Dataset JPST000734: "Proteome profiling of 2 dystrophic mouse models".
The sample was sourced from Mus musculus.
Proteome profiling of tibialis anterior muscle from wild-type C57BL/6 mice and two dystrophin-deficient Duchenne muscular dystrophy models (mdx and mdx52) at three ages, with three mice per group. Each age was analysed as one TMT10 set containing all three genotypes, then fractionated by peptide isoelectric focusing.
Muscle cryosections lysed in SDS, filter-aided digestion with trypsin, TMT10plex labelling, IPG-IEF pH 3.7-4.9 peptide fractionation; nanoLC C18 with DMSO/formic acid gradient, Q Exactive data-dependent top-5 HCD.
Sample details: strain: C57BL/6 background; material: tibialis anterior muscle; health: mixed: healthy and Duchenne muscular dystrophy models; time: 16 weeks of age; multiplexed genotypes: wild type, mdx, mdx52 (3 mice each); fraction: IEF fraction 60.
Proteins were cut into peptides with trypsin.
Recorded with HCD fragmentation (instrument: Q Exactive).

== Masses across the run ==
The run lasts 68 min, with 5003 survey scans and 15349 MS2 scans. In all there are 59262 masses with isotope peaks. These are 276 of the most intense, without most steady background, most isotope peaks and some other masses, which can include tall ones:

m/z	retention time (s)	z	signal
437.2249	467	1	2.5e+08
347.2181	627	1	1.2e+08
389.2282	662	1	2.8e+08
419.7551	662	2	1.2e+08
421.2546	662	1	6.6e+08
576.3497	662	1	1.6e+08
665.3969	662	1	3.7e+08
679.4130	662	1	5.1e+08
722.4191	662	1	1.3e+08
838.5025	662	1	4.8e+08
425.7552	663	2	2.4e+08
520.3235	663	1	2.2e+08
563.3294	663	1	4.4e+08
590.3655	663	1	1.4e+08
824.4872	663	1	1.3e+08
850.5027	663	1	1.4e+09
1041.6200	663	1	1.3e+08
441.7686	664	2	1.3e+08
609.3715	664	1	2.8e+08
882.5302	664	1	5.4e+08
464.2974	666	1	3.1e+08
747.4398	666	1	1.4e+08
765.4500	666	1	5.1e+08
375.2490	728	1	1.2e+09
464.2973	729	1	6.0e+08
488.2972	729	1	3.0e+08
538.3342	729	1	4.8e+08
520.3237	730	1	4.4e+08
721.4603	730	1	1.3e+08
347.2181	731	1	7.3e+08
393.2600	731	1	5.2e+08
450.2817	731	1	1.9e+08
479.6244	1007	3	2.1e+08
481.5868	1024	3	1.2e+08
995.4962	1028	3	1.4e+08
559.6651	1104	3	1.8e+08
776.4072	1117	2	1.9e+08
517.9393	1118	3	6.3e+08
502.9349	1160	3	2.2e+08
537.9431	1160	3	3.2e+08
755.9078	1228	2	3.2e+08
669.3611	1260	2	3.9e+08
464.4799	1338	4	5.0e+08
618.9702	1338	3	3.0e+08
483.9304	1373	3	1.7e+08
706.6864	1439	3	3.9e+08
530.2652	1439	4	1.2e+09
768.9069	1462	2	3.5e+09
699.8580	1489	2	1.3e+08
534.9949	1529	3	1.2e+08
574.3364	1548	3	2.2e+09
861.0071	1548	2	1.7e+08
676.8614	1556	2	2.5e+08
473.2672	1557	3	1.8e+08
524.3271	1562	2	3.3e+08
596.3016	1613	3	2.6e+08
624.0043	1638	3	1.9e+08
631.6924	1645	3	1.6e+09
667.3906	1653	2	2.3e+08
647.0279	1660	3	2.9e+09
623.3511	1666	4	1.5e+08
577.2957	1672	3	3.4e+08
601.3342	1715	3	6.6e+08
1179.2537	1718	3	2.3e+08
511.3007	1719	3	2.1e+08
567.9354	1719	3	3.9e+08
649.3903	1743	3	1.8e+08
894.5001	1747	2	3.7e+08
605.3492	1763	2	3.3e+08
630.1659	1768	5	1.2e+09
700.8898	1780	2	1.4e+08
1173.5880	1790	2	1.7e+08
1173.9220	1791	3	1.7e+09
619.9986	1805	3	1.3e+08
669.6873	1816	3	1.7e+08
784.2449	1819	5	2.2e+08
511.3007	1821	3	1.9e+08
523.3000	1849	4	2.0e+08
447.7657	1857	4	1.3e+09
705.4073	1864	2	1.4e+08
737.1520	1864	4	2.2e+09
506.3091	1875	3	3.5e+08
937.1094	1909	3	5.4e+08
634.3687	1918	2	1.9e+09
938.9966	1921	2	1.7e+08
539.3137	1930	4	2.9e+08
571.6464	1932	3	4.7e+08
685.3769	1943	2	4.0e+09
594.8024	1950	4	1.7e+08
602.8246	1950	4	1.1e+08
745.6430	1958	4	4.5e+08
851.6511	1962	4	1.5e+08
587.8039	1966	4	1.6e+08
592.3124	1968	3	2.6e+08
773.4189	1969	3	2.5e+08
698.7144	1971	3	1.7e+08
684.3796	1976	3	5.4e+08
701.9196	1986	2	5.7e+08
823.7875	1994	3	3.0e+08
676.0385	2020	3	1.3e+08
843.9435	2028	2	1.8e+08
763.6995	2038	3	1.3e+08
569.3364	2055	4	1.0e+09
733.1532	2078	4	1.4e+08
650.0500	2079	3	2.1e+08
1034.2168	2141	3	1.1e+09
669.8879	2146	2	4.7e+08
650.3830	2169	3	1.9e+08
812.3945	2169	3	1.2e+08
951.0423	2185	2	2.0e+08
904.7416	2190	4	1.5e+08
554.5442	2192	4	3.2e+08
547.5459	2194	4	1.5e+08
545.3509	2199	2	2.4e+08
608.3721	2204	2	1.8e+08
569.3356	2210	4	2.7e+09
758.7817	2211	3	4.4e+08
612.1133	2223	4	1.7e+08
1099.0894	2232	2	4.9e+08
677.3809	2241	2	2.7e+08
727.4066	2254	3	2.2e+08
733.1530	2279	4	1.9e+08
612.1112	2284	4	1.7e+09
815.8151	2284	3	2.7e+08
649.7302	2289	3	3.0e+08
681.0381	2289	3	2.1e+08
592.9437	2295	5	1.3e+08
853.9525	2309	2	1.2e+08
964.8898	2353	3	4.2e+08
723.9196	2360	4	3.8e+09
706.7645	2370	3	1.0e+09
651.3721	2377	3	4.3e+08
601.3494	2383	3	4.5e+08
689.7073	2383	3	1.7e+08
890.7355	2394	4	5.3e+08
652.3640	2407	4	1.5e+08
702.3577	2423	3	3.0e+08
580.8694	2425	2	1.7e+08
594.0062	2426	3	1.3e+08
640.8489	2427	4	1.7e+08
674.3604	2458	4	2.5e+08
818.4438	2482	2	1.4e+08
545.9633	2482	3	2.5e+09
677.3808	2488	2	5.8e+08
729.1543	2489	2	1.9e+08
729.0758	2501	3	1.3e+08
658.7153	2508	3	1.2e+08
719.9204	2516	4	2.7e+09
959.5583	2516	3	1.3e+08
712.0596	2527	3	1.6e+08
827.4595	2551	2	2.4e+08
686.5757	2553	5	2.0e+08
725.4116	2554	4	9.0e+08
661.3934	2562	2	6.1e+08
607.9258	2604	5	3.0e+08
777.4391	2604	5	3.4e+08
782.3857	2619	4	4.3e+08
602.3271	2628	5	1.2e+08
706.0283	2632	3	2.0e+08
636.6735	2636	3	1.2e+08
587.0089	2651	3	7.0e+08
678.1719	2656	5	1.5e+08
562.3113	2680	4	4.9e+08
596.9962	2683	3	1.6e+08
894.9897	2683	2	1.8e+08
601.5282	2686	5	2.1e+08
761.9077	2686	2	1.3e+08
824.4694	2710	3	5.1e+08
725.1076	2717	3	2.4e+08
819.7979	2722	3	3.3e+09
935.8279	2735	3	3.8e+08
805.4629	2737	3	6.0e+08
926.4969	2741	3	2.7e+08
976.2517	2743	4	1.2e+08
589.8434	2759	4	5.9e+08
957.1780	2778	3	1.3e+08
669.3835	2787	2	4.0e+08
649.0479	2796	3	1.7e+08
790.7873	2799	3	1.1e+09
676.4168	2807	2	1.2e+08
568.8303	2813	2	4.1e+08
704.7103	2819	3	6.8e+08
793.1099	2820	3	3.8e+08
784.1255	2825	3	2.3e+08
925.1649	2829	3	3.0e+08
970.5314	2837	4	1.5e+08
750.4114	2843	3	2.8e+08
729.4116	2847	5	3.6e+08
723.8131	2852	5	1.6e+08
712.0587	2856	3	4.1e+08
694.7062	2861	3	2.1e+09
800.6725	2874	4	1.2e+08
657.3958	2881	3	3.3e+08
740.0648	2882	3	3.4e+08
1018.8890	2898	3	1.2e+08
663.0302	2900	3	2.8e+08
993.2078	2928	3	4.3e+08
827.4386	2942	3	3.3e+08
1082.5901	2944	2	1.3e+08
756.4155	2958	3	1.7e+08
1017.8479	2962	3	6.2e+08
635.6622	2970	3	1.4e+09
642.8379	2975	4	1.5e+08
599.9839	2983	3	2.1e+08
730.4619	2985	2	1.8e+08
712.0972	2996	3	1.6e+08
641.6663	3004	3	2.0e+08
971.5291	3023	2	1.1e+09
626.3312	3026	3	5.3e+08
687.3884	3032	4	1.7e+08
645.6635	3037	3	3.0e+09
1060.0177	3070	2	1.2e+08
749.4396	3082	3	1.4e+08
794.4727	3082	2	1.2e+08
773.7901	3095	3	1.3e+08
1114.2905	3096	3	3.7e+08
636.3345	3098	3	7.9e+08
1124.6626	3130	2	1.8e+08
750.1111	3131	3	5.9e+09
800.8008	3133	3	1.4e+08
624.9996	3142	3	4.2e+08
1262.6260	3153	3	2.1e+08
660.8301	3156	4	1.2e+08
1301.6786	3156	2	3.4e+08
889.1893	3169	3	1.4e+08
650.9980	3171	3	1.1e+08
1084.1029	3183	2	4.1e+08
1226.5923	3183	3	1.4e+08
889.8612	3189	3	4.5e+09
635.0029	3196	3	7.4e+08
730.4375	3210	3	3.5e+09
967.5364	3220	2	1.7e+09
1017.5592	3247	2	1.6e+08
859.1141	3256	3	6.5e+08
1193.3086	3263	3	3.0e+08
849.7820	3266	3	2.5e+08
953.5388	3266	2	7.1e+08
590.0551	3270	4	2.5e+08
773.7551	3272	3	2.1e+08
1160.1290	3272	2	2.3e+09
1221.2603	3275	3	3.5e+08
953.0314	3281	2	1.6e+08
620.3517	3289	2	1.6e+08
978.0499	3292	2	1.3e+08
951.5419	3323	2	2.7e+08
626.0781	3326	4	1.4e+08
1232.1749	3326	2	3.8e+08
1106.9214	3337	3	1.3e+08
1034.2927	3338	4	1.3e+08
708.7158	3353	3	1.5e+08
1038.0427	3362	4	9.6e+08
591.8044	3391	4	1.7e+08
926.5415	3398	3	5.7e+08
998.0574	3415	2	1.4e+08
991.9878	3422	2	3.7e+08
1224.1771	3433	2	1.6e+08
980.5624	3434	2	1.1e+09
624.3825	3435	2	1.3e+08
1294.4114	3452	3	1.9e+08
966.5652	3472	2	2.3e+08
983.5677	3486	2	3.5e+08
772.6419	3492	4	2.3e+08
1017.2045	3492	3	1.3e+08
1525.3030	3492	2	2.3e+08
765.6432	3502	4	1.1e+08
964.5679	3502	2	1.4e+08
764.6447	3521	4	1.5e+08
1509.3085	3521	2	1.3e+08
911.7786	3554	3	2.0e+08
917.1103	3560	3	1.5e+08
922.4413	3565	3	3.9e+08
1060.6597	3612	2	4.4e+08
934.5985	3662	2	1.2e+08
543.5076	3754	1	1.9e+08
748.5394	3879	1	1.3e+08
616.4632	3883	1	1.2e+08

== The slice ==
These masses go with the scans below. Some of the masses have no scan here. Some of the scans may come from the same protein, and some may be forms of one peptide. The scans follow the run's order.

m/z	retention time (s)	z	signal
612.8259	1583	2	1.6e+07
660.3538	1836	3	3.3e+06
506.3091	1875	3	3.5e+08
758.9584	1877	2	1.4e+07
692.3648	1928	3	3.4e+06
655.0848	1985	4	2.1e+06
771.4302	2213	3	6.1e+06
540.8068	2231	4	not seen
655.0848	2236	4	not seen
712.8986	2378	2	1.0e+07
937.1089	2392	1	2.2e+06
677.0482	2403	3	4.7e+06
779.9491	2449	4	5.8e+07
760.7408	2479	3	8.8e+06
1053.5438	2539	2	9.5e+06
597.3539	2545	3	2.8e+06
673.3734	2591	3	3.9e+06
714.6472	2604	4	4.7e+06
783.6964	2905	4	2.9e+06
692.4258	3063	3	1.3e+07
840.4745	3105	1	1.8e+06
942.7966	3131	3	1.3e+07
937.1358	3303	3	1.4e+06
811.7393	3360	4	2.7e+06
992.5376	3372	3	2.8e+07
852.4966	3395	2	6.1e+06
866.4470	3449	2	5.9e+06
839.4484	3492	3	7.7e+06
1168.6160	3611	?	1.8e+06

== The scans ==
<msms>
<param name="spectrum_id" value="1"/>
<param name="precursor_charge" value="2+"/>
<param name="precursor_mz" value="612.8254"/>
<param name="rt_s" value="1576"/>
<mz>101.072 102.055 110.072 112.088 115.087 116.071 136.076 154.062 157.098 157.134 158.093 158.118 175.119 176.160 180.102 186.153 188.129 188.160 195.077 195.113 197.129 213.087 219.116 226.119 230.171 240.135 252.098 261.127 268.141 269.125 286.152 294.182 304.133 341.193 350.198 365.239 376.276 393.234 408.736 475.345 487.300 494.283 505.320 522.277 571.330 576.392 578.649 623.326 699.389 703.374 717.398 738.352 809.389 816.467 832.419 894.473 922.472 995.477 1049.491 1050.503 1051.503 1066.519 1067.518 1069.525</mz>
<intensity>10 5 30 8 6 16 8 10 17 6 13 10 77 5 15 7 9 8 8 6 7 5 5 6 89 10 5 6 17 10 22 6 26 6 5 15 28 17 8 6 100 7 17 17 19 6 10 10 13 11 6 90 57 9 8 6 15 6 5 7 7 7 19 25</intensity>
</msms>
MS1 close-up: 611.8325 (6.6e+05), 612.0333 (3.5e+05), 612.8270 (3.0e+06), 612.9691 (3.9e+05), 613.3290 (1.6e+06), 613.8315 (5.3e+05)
First choice: [TMT6plex]-YETDAIQR [high, 99%]
Peak assignments: 101.072: immonium Q; 102.055: immonium E; 112.088: immonium R-NH3; 136.076: immonium Y; 158.093: y1-NH3; 175.119: y1; 230.171: intact tag; 286.152: y2-NH3; 365.239: a1; 393.234: b1; 487.300: y4; 494.283: a2; 522.277: b2; 623.326: b3; 703.374: y6; 738.352: b4; 809.389: b5; 832.419: y7; 894.473: a6; 922.472: b6

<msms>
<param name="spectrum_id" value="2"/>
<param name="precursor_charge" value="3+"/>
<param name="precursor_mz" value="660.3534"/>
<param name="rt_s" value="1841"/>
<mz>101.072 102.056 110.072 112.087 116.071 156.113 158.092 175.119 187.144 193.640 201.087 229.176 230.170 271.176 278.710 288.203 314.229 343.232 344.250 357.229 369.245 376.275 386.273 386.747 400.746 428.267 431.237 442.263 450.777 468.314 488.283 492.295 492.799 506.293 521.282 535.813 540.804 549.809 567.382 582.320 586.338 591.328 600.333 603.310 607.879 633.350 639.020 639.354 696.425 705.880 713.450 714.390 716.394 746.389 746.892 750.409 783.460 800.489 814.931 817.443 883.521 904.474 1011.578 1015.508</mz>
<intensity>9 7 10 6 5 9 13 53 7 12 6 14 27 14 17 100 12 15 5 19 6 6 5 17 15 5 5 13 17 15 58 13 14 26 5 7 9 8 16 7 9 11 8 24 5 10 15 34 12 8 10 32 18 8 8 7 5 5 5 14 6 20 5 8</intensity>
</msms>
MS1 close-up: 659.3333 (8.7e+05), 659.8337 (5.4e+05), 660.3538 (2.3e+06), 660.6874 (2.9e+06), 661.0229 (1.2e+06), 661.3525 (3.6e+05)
First choice: [TMT6plex]-RVVESM[Oxidation]QSTLDAEIR [high, 99%]
Peak assignments: 101.072: immonium Q; 102.056: immonium E; 112.087: immonium R-NH3; 158.092: y1-NH3; 175.119: y1; 193.640: b1++; 201.087: int. AE; 230.170: intact tag; 271.176: y2-NH3; 288.203: y2; 357.229: b4++; 386.273: b1; 400.746: b5++; 468.314: b2-NH3; 488.283: y4; 567.382: b3-NH3; 603.310: y5; 639.020: prec-CH4SO+++; 639.354: prec-CH4SO+++ iso1; 696.425: b4-NH3; 713.450: b4; 716.394: y6; 746.389: b11++; 746.892: b11++ iso1; 783.460: b5-NH3; 800.489: b5; 817.443: y7; 883.521: b6-CH4SO; 904.474: y8; 1011.578: b7-CH4SO; 1015.508: y9-NH3

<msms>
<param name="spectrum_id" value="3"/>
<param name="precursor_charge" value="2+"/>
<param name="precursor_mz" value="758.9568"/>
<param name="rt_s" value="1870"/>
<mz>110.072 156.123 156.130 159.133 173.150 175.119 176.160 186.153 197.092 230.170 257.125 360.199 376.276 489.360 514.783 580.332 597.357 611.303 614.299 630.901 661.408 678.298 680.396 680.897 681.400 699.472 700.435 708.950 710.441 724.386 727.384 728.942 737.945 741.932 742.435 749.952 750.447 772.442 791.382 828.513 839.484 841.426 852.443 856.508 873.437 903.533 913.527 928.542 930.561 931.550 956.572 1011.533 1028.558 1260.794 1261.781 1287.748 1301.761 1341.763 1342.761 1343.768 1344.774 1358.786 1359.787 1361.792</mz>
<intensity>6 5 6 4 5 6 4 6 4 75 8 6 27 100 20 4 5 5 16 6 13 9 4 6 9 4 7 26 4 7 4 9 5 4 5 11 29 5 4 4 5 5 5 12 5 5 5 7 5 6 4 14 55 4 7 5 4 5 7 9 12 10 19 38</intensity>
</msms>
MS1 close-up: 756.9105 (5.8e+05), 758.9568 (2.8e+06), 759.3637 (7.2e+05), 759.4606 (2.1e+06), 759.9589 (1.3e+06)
First choice: [TMT6plex]-RK[Succinyl]LEGDLK[TMT6plex] [fairly high, 90%]
Peak assignments: 230.170: intact tag; 376.276: y1; 489.360: y2; 514.783: b6++; 597.357: b2-NH3; 661.408: y4; 699.472: a3; 710.441: b3-NH3; 749.952: prec-H2O++; 750.447: prec-NH3++; 772.442: y5-H2O; 828.513: a4; 839.484: b4-NH3; 856.508: b4; 903.533: y6; 913.527: b5; 1011.533: b6-NH3; 1028.558: b6

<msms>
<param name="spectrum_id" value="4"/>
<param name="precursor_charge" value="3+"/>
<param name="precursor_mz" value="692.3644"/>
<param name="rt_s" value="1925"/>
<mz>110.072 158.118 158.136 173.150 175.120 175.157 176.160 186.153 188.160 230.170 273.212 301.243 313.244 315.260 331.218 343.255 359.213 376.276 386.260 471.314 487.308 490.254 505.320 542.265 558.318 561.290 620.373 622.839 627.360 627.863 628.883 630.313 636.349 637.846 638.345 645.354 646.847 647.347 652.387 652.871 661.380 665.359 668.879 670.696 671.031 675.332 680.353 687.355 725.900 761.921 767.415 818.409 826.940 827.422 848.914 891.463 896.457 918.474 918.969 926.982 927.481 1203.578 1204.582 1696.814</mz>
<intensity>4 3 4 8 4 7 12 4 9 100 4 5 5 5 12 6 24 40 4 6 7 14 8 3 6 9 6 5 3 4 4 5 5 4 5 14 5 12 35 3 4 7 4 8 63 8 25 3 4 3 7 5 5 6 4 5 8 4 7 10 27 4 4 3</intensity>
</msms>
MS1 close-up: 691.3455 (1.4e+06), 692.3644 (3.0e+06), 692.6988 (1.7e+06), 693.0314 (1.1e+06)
First choice: [TMT6plex]-EMANM[Oxidation]K[TMT6plex]EDFEK[TMT6plex] [high, 99%]
Peak assignments: 230.170: intact tag; 331.218: a1; 359.213: b1; 376.276: y1; 487.308: y2-H2O; 490.254: b2; 505.320: y2; 561.290: b3; 627.360: y6++; 627.863: y6++ iso1; 652.387: y3; 671.031: prec-CH4SO+++; 675.332: b4; 767.415: y4; 896.457: y5

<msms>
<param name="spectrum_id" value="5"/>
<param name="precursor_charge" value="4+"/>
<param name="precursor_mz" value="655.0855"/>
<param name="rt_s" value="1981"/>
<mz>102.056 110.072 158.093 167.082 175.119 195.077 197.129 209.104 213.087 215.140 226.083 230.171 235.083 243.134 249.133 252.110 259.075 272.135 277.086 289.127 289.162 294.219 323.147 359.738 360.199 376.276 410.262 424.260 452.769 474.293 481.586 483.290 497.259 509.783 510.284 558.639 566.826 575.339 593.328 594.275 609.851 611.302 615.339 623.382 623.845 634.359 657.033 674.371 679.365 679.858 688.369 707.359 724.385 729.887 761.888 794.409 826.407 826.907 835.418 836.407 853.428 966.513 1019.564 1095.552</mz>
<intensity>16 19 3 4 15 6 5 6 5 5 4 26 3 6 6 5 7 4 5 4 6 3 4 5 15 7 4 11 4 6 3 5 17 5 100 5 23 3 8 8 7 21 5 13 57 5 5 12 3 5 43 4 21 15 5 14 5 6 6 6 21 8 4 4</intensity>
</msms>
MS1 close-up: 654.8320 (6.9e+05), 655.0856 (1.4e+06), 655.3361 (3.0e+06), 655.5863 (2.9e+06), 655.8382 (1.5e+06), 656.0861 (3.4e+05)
First choice: [TMT6plex]-K[TMT6plex]MEGDLNEM[Oxidation]EIQ[Deamidated]LNHANR [high, 99%]
Peak assignments: 102.056: immonium E; 110.072: immonium H; 158.093: y1-NH3; 175.119: y1; 209.104: int. HA; 215.140: int. EI-CO; 230.171: intact tag; 243.134: int. EI; 249.133: y4++; 252.110: int. NH; 259.075: int. EM[Oxidation]-H2O; 272.135: y2-NH3; 277.086: int. EM[Oxidation]; 289.162: y2; 294.219: b1++; 323.147: int. NHA; 359.738: b2++; 360.199: y3; 424.260: b3++; 452.769: b4++; 497.259: y4; 510.284: b5++; 566.826: b6++; 594.275: y5-NH3; 611.302: y5; 615.339: b7-NH3++; 623.845: b7++; 679.365: b8-H2O++; 679.858: b8-NH3++; 688.369: b8++; 707.359: y6-NH3; 724.385: y6; 761.888: b9++; 826.407: b10++; 826.907: b10++ iso1; 836.407: y7-NH3; 853.428: y7; 966.513: y8; 1019.564: b5; 1095.552: y9

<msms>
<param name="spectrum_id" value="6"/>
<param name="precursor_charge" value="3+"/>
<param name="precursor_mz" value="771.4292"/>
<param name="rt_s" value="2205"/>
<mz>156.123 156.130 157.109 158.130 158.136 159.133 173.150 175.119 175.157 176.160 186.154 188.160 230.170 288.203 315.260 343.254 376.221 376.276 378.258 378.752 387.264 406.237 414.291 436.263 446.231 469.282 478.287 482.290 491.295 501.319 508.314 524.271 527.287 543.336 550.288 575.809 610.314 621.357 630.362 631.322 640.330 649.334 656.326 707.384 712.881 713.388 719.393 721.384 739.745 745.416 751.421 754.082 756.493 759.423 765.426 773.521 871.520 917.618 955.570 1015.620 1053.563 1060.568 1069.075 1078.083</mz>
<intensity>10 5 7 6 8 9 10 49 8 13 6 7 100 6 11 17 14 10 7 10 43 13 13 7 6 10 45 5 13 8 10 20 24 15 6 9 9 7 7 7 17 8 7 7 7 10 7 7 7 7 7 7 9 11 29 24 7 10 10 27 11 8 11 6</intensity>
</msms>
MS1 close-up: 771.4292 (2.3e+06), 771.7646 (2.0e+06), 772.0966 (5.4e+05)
First choice: [TMT6plex]-IAEK[TMT6plex]DEEIDQLK[TMT6plex]R, carrying a calcium ion in place of two protons (+37.947 Da) at an undetermined site [fairly high, 90%]
Peak assignments: 157.109: y1-H2O; 175.119: y1; 230.170: intact tag; 315.260: a1; 343.254: b1; 378.752: y4-NH3++; 387.264: y4++; 414.291: b2; 436.263: y5-NH3++; 501.319: y6++; 508.314: b5++; 543.336: b3; 640.330: y8-H2O++; 649.334: y8++; 656.326: b7++; 756.493: y4-NH3; 765.426: prec-H2O+++; 773.521: y4; 871.520: y5-NH3; 1015.620: b5

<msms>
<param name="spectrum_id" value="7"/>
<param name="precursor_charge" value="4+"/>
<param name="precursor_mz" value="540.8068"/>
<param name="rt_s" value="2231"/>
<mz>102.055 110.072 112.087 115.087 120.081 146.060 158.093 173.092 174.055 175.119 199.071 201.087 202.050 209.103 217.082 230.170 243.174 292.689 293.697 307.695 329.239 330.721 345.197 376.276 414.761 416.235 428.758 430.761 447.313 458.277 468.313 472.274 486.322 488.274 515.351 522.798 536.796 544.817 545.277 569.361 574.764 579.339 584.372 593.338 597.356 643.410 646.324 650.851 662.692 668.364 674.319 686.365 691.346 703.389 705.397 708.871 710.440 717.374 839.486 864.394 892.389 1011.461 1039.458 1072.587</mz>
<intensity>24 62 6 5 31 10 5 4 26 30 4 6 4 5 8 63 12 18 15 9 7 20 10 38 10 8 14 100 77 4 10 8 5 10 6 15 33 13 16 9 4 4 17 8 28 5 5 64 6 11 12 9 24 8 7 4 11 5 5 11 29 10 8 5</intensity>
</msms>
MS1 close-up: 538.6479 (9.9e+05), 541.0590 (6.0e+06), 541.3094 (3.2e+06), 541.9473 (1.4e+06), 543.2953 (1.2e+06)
First choice: [TMT6plex]-VRELESELDAEQK[TMT6plex]R [high, 99%]
Peak assignments: 102.055: immonium E; 112.087: immonium R-NH3; 158.093: y1-NH3; 173.092: int. AE-CO; 175.119: y1; 199.071: int. ES-H2O; 201.087: int. AE; 217.082: int. ES; 230.170: intact tag; 243.174: b2++; 307.695: b3++; 329.239: b1; 330.721: y3++; 428.758: b5++; 430.761: y5++; 468.313: b2-NH3; 472.274: b6++; 486.322: int. QK[TMT6plex]; 488.274: y6++; 515.351: y2-NH3; 536.796: b7++; 544.817: y7++; 593.338: b8++; 597.356: b3-NH3; 643.410: y3-NH3; 650.851: b9++; 686.365: b10++; 710.440: b4-NH3; 717.374: y10++; 839.486: b5-NH3; 1072.587: b7

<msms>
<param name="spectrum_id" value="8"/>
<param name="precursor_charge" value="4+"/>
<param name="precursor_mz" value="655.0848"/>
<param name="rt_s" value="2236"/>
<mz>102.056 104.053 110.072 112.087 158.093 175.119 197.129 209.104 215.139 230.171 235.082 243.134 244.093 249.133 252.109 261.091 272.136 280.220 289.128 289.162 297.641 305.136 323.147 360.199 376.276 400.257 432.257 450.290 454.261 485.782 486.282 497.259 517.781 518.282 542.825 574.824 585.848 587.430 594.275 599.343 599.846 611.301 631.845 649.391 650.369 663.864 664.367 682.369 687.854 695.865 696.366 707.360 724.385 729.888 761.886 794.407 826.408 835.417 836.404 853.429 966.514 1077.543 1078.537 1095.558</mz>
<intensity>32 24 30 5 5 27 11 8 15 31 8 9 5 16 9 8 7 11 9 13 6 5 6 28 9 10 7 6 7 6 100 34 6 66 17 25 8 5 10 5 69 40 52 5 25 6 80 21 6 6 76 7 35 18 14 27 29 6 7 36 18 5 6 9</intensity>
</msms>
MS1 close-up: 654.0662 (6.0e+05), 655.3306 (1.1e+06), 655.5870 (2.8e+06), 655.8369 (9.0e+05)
Same precursor as scan 5, but 4 min later. A modification may sit on another residue here, which would move the fragments between the two sites. The peaks in common include scan 5's y3, y4, y4++, y5, y6, y7, y8 and y9.
First choice: [TMT6plex]-K[TMT6plex]M[Oxidation]EGDLNEMEIQ[Deamidated]LNHANR [high, 99%]
Peak assignments: 102.056: immonium E; 104.053: immonium M; 110.072: immonium H; 112.087: immonium R-NH3; 158.093: y1-NH3; 175.119: y1; 209.104: int. HA; 215.139: int. EI-CO; 230.171: intact tag; 243.134: int. EI; 244.093: int. NE; 249.133: y4++; 252.109: int. NH; 261.091: int. EM; 272.136: y2-NH3; 289.162: y2; 297.641: y5-NH3++; 323.147: int. NHA; 360.199: y3; 432.257: b3++; 497.259: y4; 518.282: b5++; 574.824: b6++; 587.430: b1; 594.275: y5-NH3; 611.301: y5; 631.845: b7++; 687.854: b8-NH3++; 696.366: b8++; 707.360: y6-NH3; 724.385: y6; 761.886: b9++; 826.408: b10++; 836.404: y7-NH3; 853.429: y7; 966.514: y8; 1077.543: y9-H2O; 1078.537: y9-NH3; 1095.558: y9

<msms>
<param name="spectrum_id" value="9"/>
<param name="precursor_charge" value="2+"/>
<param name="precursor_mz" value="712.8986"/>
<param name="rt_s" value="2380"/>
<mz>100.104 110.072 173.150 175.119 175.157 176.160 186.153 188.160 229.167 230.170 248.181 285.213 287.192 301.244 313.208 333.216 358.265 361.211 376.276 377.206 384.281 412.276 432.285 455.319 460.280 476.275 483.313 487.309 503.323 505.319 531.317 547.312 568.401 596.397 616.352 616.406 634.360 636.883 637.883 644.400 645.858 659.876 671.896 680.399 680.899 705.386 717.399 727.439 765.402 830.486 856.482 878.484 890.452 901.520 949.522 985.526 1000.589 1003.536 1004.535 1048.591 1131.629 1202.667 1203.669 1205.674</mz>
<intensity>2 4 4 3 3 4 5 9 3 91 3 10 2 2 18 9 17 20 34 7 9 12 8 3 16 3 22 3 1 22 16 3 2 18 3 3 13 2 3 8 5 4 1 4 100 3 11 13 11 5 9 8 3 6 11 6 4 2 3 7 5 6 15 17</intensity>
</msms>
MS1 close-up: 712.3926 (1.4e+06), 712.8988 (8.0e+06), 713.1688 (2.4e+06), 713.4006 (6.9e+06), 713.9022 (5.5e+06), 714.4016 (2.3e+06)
First choice: [TMT6plex]-M[Oxidation]VALMQ[Deamidated]EK[TMT6plex] [high, 99%]
Peak assignments: 230.170: intact tag; 358.265: y1-H2O; 376.276: y1; 377.206: b1; 412.276: b2-CH4SO; 476.275: b2; 483.313: b3-CH4SO; 487.309: y2-H2O; 505.319: y2; 547.312: b3; 596.397: b4-CH4SO; 616.352: y3-H2O; 634.360: y3; 680.899: prec-CH4SO++; 727.439: b5-CH4SO; 765.402: y4; 856.482: b6-CH4SO; 878.484: y5; 949.522: y6; 985.526: b7-CH4SO; 1048.591: y7

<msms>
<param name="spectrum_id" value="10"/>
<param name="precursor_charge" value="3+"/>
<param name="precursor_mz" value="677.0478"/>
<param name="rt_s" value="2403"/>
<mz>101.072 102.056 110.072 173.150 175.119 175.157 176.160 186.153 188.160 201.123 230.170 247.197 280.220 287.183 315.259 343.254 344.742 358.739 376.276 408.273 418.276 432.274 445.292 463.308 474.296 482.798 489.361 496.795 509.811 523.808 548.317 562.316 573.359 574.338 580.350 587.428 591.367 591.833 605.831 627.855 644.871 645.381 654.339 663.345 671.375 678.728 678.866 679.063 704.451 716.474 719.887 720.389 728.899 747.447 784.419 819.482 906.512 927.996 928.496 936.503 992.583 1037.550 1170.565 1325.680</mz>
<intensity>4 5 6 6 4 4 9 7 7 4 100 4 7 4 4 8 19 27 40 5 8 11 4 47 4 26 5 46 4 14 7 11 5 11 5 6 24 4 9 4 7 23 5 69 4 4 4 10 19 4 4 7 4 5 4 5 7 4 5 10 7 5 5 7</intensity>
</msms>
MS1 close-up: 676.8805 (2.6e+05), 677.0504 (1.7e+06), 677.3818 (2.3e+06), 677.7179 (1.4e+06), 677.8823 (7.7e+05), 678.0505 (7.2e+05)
First choice: [TMT6plex]-K[TMT6plex]EFEMSN[Deamidated]LQSK[TMT6plex] [high, 99%]
Peak assignments: 101.072: immonium Q; 102.056: immonium E; 230.170: intact tag; 287.183: y3-H2O++; 358.739: b2++; 376.276: y1; 432.274: b3++; 463.308: y2; 496.795: b4++; 562.316: b5++; 573.359: y3-H2O; 574.338: y3-NH3; 587.428: b1; 591.367: y3; 605.831: b6++; 654.339: b7-H2O++; 663.345: b7++; 671.375: prec-NH3+++; 704.451: y4; 716.474: b2; 719.887: b8++; 720.389: b8++ iso1; 819.482: y5; 906.512: y6; 992.583: b4; 1037.550: y7; 1325.680: b7

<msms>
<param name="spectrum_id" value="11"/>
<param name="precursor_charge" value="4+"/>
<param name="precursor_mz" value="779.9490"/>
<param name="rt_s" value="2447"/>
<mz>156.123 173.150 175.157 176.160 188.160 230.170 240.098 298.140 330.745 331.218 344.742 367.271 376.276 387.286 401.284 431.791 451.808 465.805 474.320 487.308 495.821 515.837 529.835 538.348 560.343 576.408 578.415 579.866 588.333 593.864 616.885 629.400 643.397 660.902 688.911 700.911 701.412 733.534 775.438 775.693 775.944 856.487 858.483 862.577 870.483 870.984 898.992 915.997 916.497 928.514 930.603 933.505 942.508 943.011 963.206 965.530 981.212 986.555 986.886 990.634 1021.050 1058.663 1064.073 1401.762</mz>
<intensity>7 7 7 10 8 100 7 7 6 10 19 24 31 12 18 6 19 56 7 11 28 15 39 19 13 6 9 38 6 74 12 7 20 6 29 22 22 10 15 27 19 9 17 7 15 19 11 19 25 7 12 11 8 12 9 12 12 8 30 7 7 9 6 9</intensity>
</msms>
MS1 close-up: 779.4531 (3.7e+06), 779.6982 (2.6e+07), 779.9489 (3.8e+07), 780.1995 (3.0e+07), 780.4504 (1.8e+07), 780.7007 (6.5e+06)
First choice: none found

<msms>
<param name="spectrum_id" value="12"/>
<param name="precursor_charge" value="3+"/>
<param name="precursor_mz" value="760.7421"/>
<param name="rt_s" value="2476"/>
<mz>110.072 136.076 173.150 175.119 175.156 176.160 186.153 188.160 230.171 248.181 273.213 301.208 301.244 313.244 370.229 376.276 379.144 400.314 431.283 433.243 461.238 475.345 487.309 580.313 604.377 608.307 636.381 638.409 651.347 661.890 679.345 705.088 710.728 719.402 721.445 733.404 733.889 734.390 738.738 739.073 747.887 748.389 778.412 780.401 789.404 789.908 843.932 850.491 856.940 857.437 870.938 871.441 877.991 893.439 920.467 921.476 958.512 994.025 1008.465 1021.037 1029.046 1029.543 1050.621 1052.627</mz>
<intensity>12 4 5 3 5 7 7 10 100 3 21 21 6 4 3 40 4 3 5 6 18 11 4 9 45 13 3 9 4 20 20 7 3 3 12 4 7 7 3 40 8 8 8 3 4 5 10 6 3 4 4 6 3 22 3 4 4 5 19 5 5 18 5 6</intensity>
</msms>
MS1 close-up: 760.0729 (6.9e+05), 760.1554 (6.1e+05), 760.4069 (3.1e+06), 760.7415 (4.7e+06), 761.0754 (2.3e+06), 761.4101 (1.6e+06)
First choice: [TMT6plex]-AC[Carbamidomethyl]FAVDDK[TMT6plex]EM[Oxidation]YVK[TMT6plex] at M+1 [high, 99%]
Peak assignments: 136.076: immonium Y; 230.171: intact tag; 273.213: a1; 301.208: b1; 376.276: y1; 379.144: int. C[Carbamidomethyl]FA; 433.243: a2; 461.238: b2; 475.345: y2; 580.313: a3; 604.377: y6-CH4SO++; 608.307: b3; 636.381: y6++; 638.409: y3; 651.347: a4; 679.345: b4; 721.445: y4-CH4SO; 739.073: prec-CH4SO+++; 747.887: b9++; 748.389: b9++ iso1; 778.412: b5; 850.491: y5-CH4SO; 893.439: b6; 1008.465: b7

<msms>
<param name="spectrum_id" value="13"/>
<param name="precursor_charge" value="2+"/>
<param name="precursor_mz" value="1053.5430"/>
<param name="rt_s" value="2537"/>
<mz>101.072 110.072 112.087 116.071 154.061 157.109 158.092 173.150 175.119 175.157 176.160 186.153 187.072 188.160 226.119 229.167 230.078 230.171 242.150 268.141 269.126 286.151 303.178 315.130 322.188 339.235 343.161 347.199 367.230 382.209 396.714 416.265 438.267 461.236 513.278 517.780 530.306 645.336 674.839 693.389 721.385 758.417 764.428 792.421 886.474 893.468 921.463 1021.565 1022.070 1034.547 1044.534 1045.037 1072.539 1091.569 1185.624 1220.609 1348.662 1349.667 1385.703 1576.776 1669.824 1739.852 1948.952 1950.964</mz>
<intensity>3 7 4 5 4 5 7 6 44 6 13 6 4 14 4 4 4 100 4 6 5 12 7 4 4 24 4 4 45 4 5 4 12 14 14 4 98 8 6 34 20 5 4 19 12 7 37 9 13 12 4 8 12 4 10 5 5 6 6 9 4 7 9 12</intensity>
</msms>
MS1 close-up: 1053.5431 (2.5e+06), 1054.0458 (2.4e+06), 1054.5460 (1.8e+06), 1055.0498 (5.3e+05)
First choice: [TMT6plex]-HAD[Dehydrated]SVAELGEQIDNLQR [medium, 70%]; [TMT6plex]-HADS[Dehydrated]VAELGEQIDNLQR [very low, 15%]
The fragments leave the site open.
Peak assignments, taking the likeliest candidate: 101.072: immonium Q; 110.072: immonium H; 112.087: immonium R-NH3; 157.109: y1-H2O; 158.092: y1-NH3; 175.119: y1; 187.072: int. GE; 230.078: int. DN; 230.171: intact tag; 242.150: int. QI; 286.151: y2-NH3; 303.178: y2; 315.130: int. GEQ; 339.235: a1; 343.161: int. IDN; 367.230: b1; 416.265: y3; 438.267: b2; 513.278: y4-NH3; 517.780: b8++; 530.306: y4; 645.336: y5; 674.839: b11++; 693.389: a5; 721.385: b5; 758.417: y6; 764.428: a6; 792.421: b6; 886.474: y7; 893.468: a7; 921.463: b7; 1034.547: b8; 1044.534: prec-H2O++; 1045.037: prec-NH3++; 1072.539: y9; 1091.569: b9; 1185.624: y10; 1220.609: b10; 1348.662: b11; 1349.667: b11 iso1; 1385.703: y12; 1576.776: b13; 1739.852: y16

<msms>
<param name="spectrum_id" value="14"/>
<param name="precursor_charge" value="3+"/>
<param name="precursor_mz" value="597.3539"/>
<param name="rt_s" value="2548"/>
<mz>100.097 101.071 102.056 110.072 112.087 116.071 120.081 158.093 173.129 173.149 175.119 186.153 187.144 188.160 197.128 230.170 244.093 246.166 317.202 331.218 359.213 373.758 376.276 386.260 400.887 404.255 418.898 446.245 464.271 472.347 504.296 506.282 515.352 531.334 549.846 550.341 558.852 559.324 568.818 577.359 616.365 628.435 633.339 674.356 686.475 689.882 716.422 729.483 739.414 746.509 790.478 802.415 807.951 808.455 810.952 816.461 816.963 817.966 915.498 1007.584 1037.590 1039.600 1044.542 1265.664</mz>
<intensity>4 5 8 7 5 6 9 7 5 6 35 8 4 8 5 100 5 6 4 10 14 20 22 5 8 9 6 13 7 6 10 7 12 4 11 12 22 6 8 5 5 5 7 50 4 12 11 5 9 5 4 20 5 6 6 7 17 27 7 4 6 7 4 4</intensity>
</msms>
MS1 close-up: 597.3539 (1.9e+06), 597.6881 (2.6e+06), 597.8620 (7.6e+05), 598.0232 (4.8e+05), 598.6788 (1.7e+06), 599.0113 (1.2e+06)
First choice: [TMT6plex]-ESLDQLETLK[TMT6plex]R [high, 99%]
Peak assignments: 101.071: immonium Q; 102.056: immonium E; 112.087: immonium R-NH3; 158.093: y1-NH3; 175.119: y1; 230.170: intact tag; 244.093: int. DQ; 331.218: a1; 359.213: b1; 373.758: y4++; 446.245: b2; 515.352: y2-NH3; 531.334: a3; 549.846: y7-H2O++; 550.341: y7-NH3++; 558.852: y7++; 559.324: b3; 616.365: y8++; 628.435: y3-NH3; 674.356: b4; 716.422: y10++; 729.483: y4-NH3; 746.509: y4; 802.415: b5; 915.498: b6; 1044.542: b7

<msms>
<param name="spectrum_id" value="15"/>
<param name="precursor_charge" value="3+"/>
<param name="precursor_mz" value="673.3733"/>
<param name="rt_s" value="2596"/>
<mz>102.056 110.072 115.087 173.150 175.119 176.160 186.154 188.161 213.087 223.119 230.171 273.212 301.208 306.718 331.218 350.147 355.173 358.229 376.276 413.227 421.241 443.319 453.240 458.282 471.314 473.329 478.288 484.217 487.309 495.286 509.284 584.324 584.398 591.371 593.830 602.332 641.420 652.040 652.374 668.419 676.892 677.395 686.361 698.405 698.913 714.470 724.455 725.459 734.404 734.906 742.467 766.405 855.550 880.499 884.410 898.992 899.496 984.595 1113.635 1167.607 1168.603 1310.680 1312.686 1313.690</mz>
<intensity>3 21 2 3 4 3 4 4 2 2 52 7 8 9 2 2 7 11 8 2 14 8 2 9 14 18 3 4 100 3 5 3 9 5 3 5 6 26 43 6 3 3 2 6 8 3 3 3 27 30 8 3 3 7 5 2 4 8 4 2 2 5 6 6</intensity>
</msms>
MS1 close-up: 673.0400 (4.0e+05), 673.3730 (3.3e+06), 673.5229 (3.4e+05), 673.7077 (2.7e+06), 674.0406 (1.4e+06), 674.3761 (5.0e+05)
First choice: [TMT6plex]-AGLLGTLEEM[Oxidation]RDE[Dehydrated]K[TMT6plex] [fairly high, 85%]
Peak assignments: 102.056: immonium E; 230.171: intact tag; 273.212: a1; 301.208: b1; 358.229: b2; 376.276: y1; 421.241: y5-CH4SO++; 443.319: a3; 453.240: y5++; 471.314: b3; 487.309: y2; 584.324: y3-H2O; 584.398: b4; 602.332: y3; 641.420: b5; 652.040: prec-CH4SO+++; 652.374: prec-CH4SO+++ iso1; 714.470: a6; 724.455: b6-H2O; 742.467: b6; 766.405: b12++; 855.550: b7; 984.595: b8; 1113.635: b9; 1313.690: y9-CH4SO

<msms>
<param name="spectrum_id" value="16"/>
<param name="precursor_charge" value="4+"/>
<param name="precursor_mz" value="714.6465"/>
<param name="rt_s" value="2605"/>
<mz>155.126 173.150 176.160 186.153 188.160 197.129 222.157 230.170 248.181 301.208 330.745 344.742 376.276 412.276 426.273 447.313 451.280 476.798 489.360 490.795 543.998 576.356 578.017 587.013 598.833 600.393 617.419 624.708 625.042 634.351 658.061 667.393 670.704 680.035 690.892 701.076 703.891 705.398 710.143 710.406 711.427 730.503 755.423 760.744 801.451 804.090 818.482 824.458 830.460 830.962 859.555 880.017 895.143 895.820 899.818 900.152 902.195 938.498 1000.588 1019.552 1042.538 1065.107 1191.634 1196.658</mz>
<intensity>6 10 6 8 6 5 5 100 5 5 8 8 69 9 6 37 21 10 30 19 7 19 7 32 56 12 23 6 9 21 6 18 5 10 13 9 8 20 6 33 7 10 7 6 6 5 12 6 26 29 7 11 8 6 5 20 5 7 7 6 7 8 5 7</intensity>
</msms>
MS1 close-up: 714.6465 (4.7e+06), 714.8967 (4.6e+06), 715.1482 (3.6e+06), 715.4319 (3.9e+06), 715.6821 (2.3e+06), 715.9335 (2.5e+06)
First choice: [TMT6plex]-TK[TMT6plex]YETDAIQRTE[Methyl]ELEEAK[TMT6plex] [low, 45%]; [TMT6plex]-TK[TMT6plex]YETDAIQRTEE[Methyl]LEEAK[TMT6plex] [low, 45%]
The fragments leave the site open.
Peak assignments, taking the likeliest candidate: 230.170: intact tag; 344.742: b2++; 376.276: y1; 426.273: b3++; 447.313: y2; 490.795: b4++; 576.356: y3; 598.833: b6++; 634.351: b7++; 680.035: b13+++; 690.892: b8++; 705.398: y4; 710.143: prec-H2O++++; 760.744: b15+++; 801.451: y5-NH3; 818.482: y5; 824.458: b10-NH3++; 830.460: y12++; 830.962: y12++ iso1; 938.498: y14++; 1019.552: b13++; 1191.634: y8; 1196.658: b6

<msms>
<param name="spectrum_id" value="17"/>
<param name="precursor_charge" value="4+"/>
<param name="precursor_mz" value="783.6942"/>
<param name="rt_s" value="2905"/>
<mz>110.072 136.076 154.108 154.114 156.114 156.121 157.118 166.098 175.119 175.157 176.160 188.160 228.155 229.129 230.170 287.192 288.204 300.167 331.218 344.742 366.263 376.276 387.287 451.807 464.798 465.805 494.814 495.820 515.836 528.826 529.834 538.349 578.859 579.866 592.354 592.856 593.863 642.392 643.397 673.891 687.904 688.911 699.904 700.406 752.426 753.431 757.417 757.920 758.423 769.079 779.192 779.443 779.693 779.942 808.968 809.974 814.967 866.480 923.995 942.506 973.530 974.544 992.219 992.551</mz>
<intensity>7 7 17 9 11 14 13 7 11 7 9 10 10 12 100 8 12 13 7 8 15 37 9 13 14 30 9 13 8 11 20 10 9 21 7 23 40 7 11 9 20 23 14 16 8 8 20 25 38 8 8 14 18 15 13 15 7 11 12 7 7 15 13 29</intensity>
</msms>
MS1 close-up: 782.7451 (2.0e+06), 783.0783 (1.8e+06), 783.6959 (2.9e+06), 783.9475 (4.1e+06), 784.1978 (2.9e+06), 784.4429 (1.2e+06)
First choice: INVK[TMT6plex]LEQQTDDLEGSLEQEK[TMT6plex]K[TMT6plex] [fairly high, 90%]
Peak assignments: 230.170: intact tag; 376.276: y1; 495.820: y4++; 688.911: y8++; 753.431: y9++; 779.192: prec-H2O++++; 779.443: prec-NH3++++; 779.693: prec-NH3++++ iso1; 779.942: prec-NH3++++ iso2; 809.974: y10++

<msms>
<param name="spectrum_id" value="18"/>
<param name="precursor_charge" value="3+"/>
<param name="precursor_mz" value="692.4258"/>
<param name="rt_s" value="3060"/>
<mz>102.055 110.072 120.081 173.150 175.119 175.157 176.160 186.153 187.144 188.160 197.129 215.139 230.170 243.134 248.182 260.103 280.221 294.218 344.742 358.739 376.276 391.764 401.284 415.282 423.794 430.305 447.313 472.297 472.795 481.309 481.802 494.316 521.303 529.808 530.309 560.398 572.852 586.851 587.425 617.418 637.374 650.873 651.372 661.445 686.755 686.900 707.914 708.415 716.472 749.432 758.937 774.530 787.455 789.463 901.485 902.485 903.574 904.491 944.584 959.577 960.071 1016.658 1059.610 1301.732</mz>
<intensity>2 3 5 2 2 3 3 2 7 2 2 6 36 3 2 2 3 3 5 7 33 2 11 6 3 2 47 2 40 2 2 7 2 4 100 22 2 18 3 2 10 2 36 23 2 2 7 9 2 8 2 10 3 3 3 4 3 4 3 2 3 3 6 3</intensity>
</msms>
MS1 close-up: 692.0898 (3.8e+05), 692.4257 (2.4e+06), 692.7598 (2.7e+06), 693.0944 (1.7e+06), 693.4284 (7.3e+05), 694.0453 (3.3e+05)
First choice: not identified

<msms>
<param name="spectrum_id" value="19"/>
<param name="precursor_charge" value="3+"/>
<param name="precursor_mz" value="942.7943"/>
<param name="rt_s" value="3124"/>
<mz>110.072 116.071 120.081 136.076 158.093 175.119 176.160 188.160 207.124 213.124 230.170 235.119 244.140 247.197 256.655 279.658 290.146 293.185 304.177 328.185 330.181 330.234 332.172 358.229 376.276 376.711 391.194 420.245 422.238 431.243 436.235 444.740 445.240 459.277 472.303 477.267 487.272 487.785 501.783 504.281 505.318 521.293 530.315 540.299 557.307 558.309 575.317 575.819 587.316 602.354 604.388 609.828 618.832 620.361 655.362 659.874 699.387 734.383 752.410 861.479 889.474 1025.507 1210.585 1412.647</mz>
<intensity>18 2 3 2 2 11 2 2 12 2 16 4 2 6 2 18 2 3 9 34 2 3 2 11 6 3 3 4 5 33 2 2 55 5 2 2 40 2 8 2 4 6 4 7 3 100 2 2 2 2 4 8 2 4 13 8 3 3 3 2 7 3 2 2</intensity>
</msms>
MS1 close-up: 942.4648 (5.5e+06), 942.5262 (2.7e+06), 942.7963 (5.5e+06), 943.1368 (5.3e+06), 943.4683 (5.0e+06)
First choice: [TMT6plex]-QEAPPHIFSISDN[Deamidated]AYQFM[Oxidation]LTDR [low, 45%]; [TMT6plex]-QEAPPHIFSISDNAYQ[Deamidated]FM[Oxidation]LTDR [low, 40%]; [TMT6plex]-QEAPPHIFSISDNAYQFM[Oxidation]LTDR at M+1 [very low, 5%]
Peak assignments, taking the likeliest candidate: 110.072: immonium H; 120.081: immonium F; 136.076: immonium Y; 158.093: y1-NH3; 175.119: y1; 207.124: int. PH-CO; 230.170: intact tag; 235.119: int. PH; 290.146: y2; 330.234: a1; 332.172: int. PPH; 358.229: b1; 391.194: y3; 436.235: b6-H2O++; 445.240: b6++; 459.277: a2; 487.272: b2; 501.783: b7++; 504.281: y4; 530.315: a3; 540.299: b3-H2O; 558.309: b3; 575.317: b8++; 575.819: b8++ iso1; 587.316: y5-CH4SO; 609.828: b9-H2O++; 618.832: b9++; 655.362: b4; 734.383: y6-CH4SO; 752.410: b5; 861.479: a6; 889.474: b6; 1025.507: y8-CH4SO

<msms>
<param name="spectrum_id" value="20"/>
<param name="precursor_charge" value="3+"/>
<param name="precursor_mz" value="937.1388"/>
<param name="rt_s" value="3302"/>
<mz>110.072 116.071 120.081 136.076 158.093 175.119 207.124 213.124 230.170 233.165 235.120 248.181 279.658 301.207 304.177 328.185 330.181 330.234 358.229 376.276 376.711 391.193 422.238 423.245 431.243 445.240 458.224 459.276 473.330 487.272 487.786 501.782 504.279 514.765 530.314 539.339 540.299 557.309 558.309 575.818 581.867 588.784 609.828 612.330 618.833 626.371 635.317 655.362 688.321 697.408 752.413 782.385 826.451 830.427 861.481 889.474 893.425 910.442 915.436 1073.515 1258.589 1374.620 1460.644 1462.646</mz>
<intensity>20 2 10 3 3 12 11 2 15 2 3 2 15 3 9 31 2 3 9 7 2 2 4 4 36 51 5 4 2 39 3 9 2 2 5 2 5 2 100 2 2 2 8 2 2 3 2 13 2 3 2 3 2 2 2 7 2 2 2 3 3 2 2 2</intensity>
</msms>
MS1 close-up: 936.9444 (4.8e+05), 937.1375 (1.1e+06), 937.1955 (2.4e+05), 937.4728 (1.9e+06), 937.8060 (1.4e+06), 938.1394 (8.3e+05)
First choice: [TMT6plex]-QEAPPHIFSISDNAYQFMLTDR [fairly high, 90%]
Peak assignments: 110.072: immonium H; 120.081: immonium F; 136.076: immonium Y; 158.093: y1-NH3; 175.119: y1; 207.124: int. PH-CO; 230.170: intact tag; 235.120: int. PH; 330.234: a1; 358.229: b1; 391.193: y3; 445.240: b6++; 459.276: a2; 487.272: b2; 501.782: b7++; 504.279: y4; 530.314: a3; 540.299: b3-H2O; 558.309: b3; 609.828: b9-H2O++; 618.833: b9++; 635.317: y5; 655.362: b4; 752.413: b5; 782.385: y6; 861.481: a6; 889.474: b6; 893.425: y7-NH3; 910.442: y7; 1073.515: y8; 1258.589: y10; 1460.644: y12

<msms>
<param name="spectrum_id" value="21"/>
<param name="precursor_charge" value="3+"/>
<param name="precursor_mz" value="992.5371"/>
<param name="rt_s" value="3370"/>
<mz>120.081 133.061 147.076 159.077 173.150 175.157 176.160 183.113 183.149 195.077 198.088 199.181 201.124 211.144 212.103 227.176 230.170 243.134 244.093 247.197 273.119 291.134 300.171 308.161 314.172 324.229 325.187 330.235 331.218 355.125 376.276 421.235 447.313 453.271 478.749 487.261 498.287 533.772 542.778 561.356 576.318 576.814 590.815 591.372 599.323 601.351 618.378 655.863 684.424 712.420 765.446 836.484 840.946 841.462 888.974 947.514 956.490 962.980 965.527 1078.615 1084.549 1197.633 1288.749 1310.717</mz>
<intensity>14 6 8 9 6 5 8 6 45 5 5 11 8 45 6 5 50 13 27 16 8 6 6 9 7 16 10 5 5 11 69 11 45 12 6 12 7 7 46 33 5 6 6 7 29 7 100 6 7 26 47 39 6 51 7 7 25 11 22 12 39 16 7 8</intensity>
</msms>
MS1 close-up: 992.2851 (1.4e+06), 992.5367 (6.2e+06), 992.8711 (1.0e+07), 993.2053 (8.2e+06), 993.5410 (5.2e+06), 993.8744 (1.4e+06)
First choice: [TMT6plex]-M[Oxidation]QGTLEDQIIQANPLLEAFGNAK[TMT6plex] [fairly high, 90%]
Peak assignments: 120.081: immonium F; 230.170: intact tag; 314.172: int. LEA; 324.229: int. PLL; 325.187: int. NPL; 376.276: y1; 447.313: y2; 453.271: int. PLLE; 498.287: b3-CH4SO; 561.356: y3; 601.351: y4-NH3; 618.378: y4; 712.420: b5-CH4SO; 765.446: y5; 836.484: y6; 841.462: b6-CH4SO; 947.514: y7-H2O; 956.490: b7-CH4SO; 965.527: y7; 1078.615: y8; 1084.549: b8-CH4SO; 1197.633: b9-CH4SO; 1288.749: y10; 1310.717: b10-CH4SO

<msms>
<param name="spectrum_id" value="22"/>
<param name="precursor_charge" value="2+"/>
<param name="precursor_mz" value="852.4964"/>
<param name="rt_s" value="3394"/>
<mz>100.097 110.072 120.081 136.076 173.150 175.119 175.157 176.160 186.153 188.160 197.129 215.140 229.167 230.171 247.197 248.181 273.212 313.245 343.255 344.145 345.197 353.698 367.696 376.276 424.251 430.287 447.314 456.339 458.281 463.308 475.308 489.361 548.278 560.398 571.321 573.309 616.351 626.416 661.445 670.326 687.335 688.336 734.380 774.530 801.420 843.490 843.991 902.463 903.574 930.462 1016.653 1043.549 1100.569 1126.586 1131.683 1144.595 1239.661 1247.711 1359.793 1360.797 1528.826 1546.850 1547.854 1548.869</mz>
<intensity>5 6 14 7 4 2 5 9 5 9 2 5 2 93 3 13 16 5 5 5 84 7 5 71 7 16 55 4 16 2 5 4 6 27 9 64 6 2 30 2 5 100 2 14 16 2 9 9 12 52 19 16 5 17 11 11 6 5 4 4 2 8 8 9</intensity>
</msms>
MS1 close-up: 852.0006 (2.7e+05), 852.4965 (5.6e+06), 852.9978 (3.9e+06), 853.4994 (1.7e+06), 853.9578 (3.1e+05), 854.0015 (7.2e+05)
First choice: [TMT6plex]-DIDDLELTLAK[TMT6plex] [high, 99%]
Peak assignments: 197.129: int. LT-H2O; 215.140: int. LT; 230.171: intact tag; 344.145: int. IDD; 345.197: b1; 376.276: y1; 430.287: a2; 447.314: y2; 458.281: b2; 560.398: y3; 573.309: b3; 661.445: y4; 670.326: b4-H2O; 688.336: b4; 774.530: y5; 801.420: b5; 843.490: prec-H2O++; 843.991: prec-NH3++; 902.463: a6; 903.574: y6; 930.462: b6; 1016.653: y7; 1043.549: b7; 1126.586: b8-H2O; 1131.683: y8; 1144.595: b8; 1239.661: b9-H2O; 1359.793: y10; 1360.797: y10 iso1

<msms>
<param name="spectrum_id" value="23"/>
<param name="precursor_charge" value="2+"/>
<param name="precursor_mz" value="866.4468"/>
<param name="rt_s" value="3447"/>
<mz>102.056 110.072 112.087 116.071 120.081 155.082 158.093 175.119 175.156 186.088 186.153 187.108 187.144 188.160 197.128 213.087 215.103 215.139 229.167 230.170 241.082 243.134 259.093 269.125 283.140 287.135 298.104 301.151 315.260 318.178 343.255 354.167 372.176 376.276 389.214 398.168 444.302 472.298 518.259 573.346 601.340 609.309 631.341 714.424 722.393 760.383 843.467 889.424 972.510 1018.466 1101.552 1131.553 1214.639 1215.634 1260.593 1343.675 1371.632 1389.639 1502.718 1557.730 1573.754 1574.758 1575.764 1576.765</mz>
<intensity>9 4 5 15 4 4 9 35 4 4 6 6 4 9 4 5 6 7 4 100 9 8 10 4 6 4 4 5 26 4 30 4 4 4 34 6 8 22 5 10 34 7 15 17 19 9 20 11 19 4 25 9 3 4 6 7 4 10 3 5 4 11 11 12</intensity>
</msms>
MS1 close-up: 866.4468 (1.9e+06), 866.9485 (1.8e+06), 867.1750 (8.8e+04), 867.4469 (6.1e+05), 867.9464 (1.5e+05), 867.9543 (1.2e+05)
First choice: [TMT6plex]-IEELEEEIEAE[Methyl]R [low, 45%]; [TMT6plex]-IEELEEELEAE[Methyl]R [low, 45%]
Mass alone cannot separate the I and L versions.
Peak assignments, taking the likeliest candidate: 102.056: immonium E; 112.087: immonium R-NH3; 158.093: y1-NH3; 175.119: y1; 187.108: int. AE[Methyl]-CO; 215.103: int. AE[Methyl]; 215.139: int. EL-CO; 230.170: intact tag; 241.082: int. EE-H2O; 243.134: int. EL; 259.093: int. EE; 301.151: y2-NH3; 315.260: a1; 318.178: y2; 343.255: b1; 354.167: int. EEL-H2O; 372.176: int. EEL; 389.214: y3; 444.302: a2; 472.298: b2; 518.259: y4; 573.346: a3; 601.340: b3; 631.341: y5; 714.424: b4; 760.383: y6; 843.467: b5; 889.424: y7; 972.510: b6; 1018.466: y8; 1101.552: b7; 1131.553: y9; 1214.639: b8; 1215.634: b8 iso1; 1260.593: y10; 1343.675: b9; 1371.632: y11-H2O; 1389.639: y11

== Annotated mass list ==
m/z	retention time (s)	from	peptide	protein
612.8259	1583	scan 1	[TMT6plex]-YETDAIQR	Myh4 (or a close relative)
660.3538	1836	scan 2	[TMT6plex]-RVVESM[Oxidation]QSTLDAEIR	Myh4 (or a close relative)
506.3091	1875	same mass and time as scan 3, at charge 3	[TMT6plex]-RK[Succinyl]LEGDLK[TMT6plex]	Myh4 (or a close relative)
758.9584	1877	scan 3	[TMT6plex]-RK[Succinyl]LEGDLK[TMT6plex]	Myh4 (or a close relative)
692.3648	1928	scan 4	[TMT6plex]-EMANM[Oxidation]K[TMT6plex]EDFEK[TMT6plex]	Myh4
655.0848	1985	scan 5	[TMT6plex]-K[TMT6plex]MEGDLNEM[Oxidation]EIQ[Deamidated]LNHANR	Myh4 (or a close relative)
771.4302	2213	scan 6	[TMT6plex]-IAEK[TMT6plex]DEEIDQLK[TMT6plex]R + a calcium ion in place of two protons (+37.947 Da) (site open)	Myh4 (or a close relative)
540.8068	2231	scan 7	[TMT6plex]-VRELESELDAEQK[TMT6plex]R	a variant or close relative of Myh4
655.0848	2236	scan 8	[TMT6plex]-K[TMT6plex]M[Oxidation]EGDLNEMEIQ[Deamidated]LNHANR	Myh4 (or a close relative)
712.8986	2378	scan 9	[TMT6plex]-M[Oxidation]VALMQ[Deamidated]EK[TMT6plex]	Myh4 (or a close relative)
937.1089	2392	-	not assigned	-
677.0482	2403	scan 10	[TMT6plex]-K[TMT6plex]EFEMSN[Deamidated]LQSK[TMT6plex]	Myh4 (or a close relative)
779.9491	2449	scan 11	not assigned	-
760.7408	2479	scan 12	[TMT6plex]-AC[Carbamidomethyl]FAVDDK[TMT6plex]EM[Oxidation]YVK[TMT6plex] at M+1	a variant or close relative of Myh4
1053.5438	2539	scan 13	[TMT6plex]-HAD[Dehydrated]SVAELGEQIDNLQR (site uncertain)	Myh4 (or a close relative)
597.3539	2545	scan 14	[TMT6plex]-ESLDQLETLK[TMT6plex]R	Myh4 (or a close relative)
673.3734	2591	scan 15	[TMT6plex]-AGLLGTLEEM[Oxidation]RDE[Dehydrated]K[TMT6plex]	Myh4
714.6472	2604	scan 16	[TMT6plex]-TK[TMT6plex]YETDAIQRTE[Methyl]ELEEAK[TMT6plex] (site uncertain)	Myh4 (or a close relative)
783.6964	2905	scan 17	INVK[TMT6plex]LEQQTDDLEGSLEQEK[TMT6plex]K[TMT6plex]	a variant or close relative of Myh4
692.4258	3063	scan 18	not assigned	-
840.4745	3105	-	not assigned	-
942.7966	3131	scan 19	[TMT6plex]-QEAPPHIFSISDN[Deamidated]AYQFM[Oxidation]LTDR (modification uncertain)	Myh4 (or a close relative)
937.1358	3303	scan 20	[TMT6plex]-QEAPPHIFSISDNAYQFMLTDR	Myh4 (or a close relative)
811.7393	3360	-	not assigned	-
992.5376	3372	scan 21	[TMT6plex]-M[Oxidation]QGTLEDQIIQANPLLEAFGNAK[TMT6plex]	a variant or close relative of Myh4
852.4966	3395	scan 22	[TMT6plex]-DIDDLELTLAK[TMT6plex]	Myh4 (or a close relative)
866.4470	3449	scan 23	[TMT6plex]-IEELEEEIEAE[Methyl]R (I or L uncertain)	Myh4 (or a close relative)
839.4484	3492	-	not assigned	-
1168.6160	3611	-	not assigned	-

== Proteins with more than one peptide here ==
- Scans 1, 2, 3, 4, 5, 6, 7, 8, 9, 10, 12, 13, 14, 15, 16, 17, 19, 20, 21, 22 and 23: 19 peptides of Myosin-4 (Myh4, Q5SX39) or of its close relatives.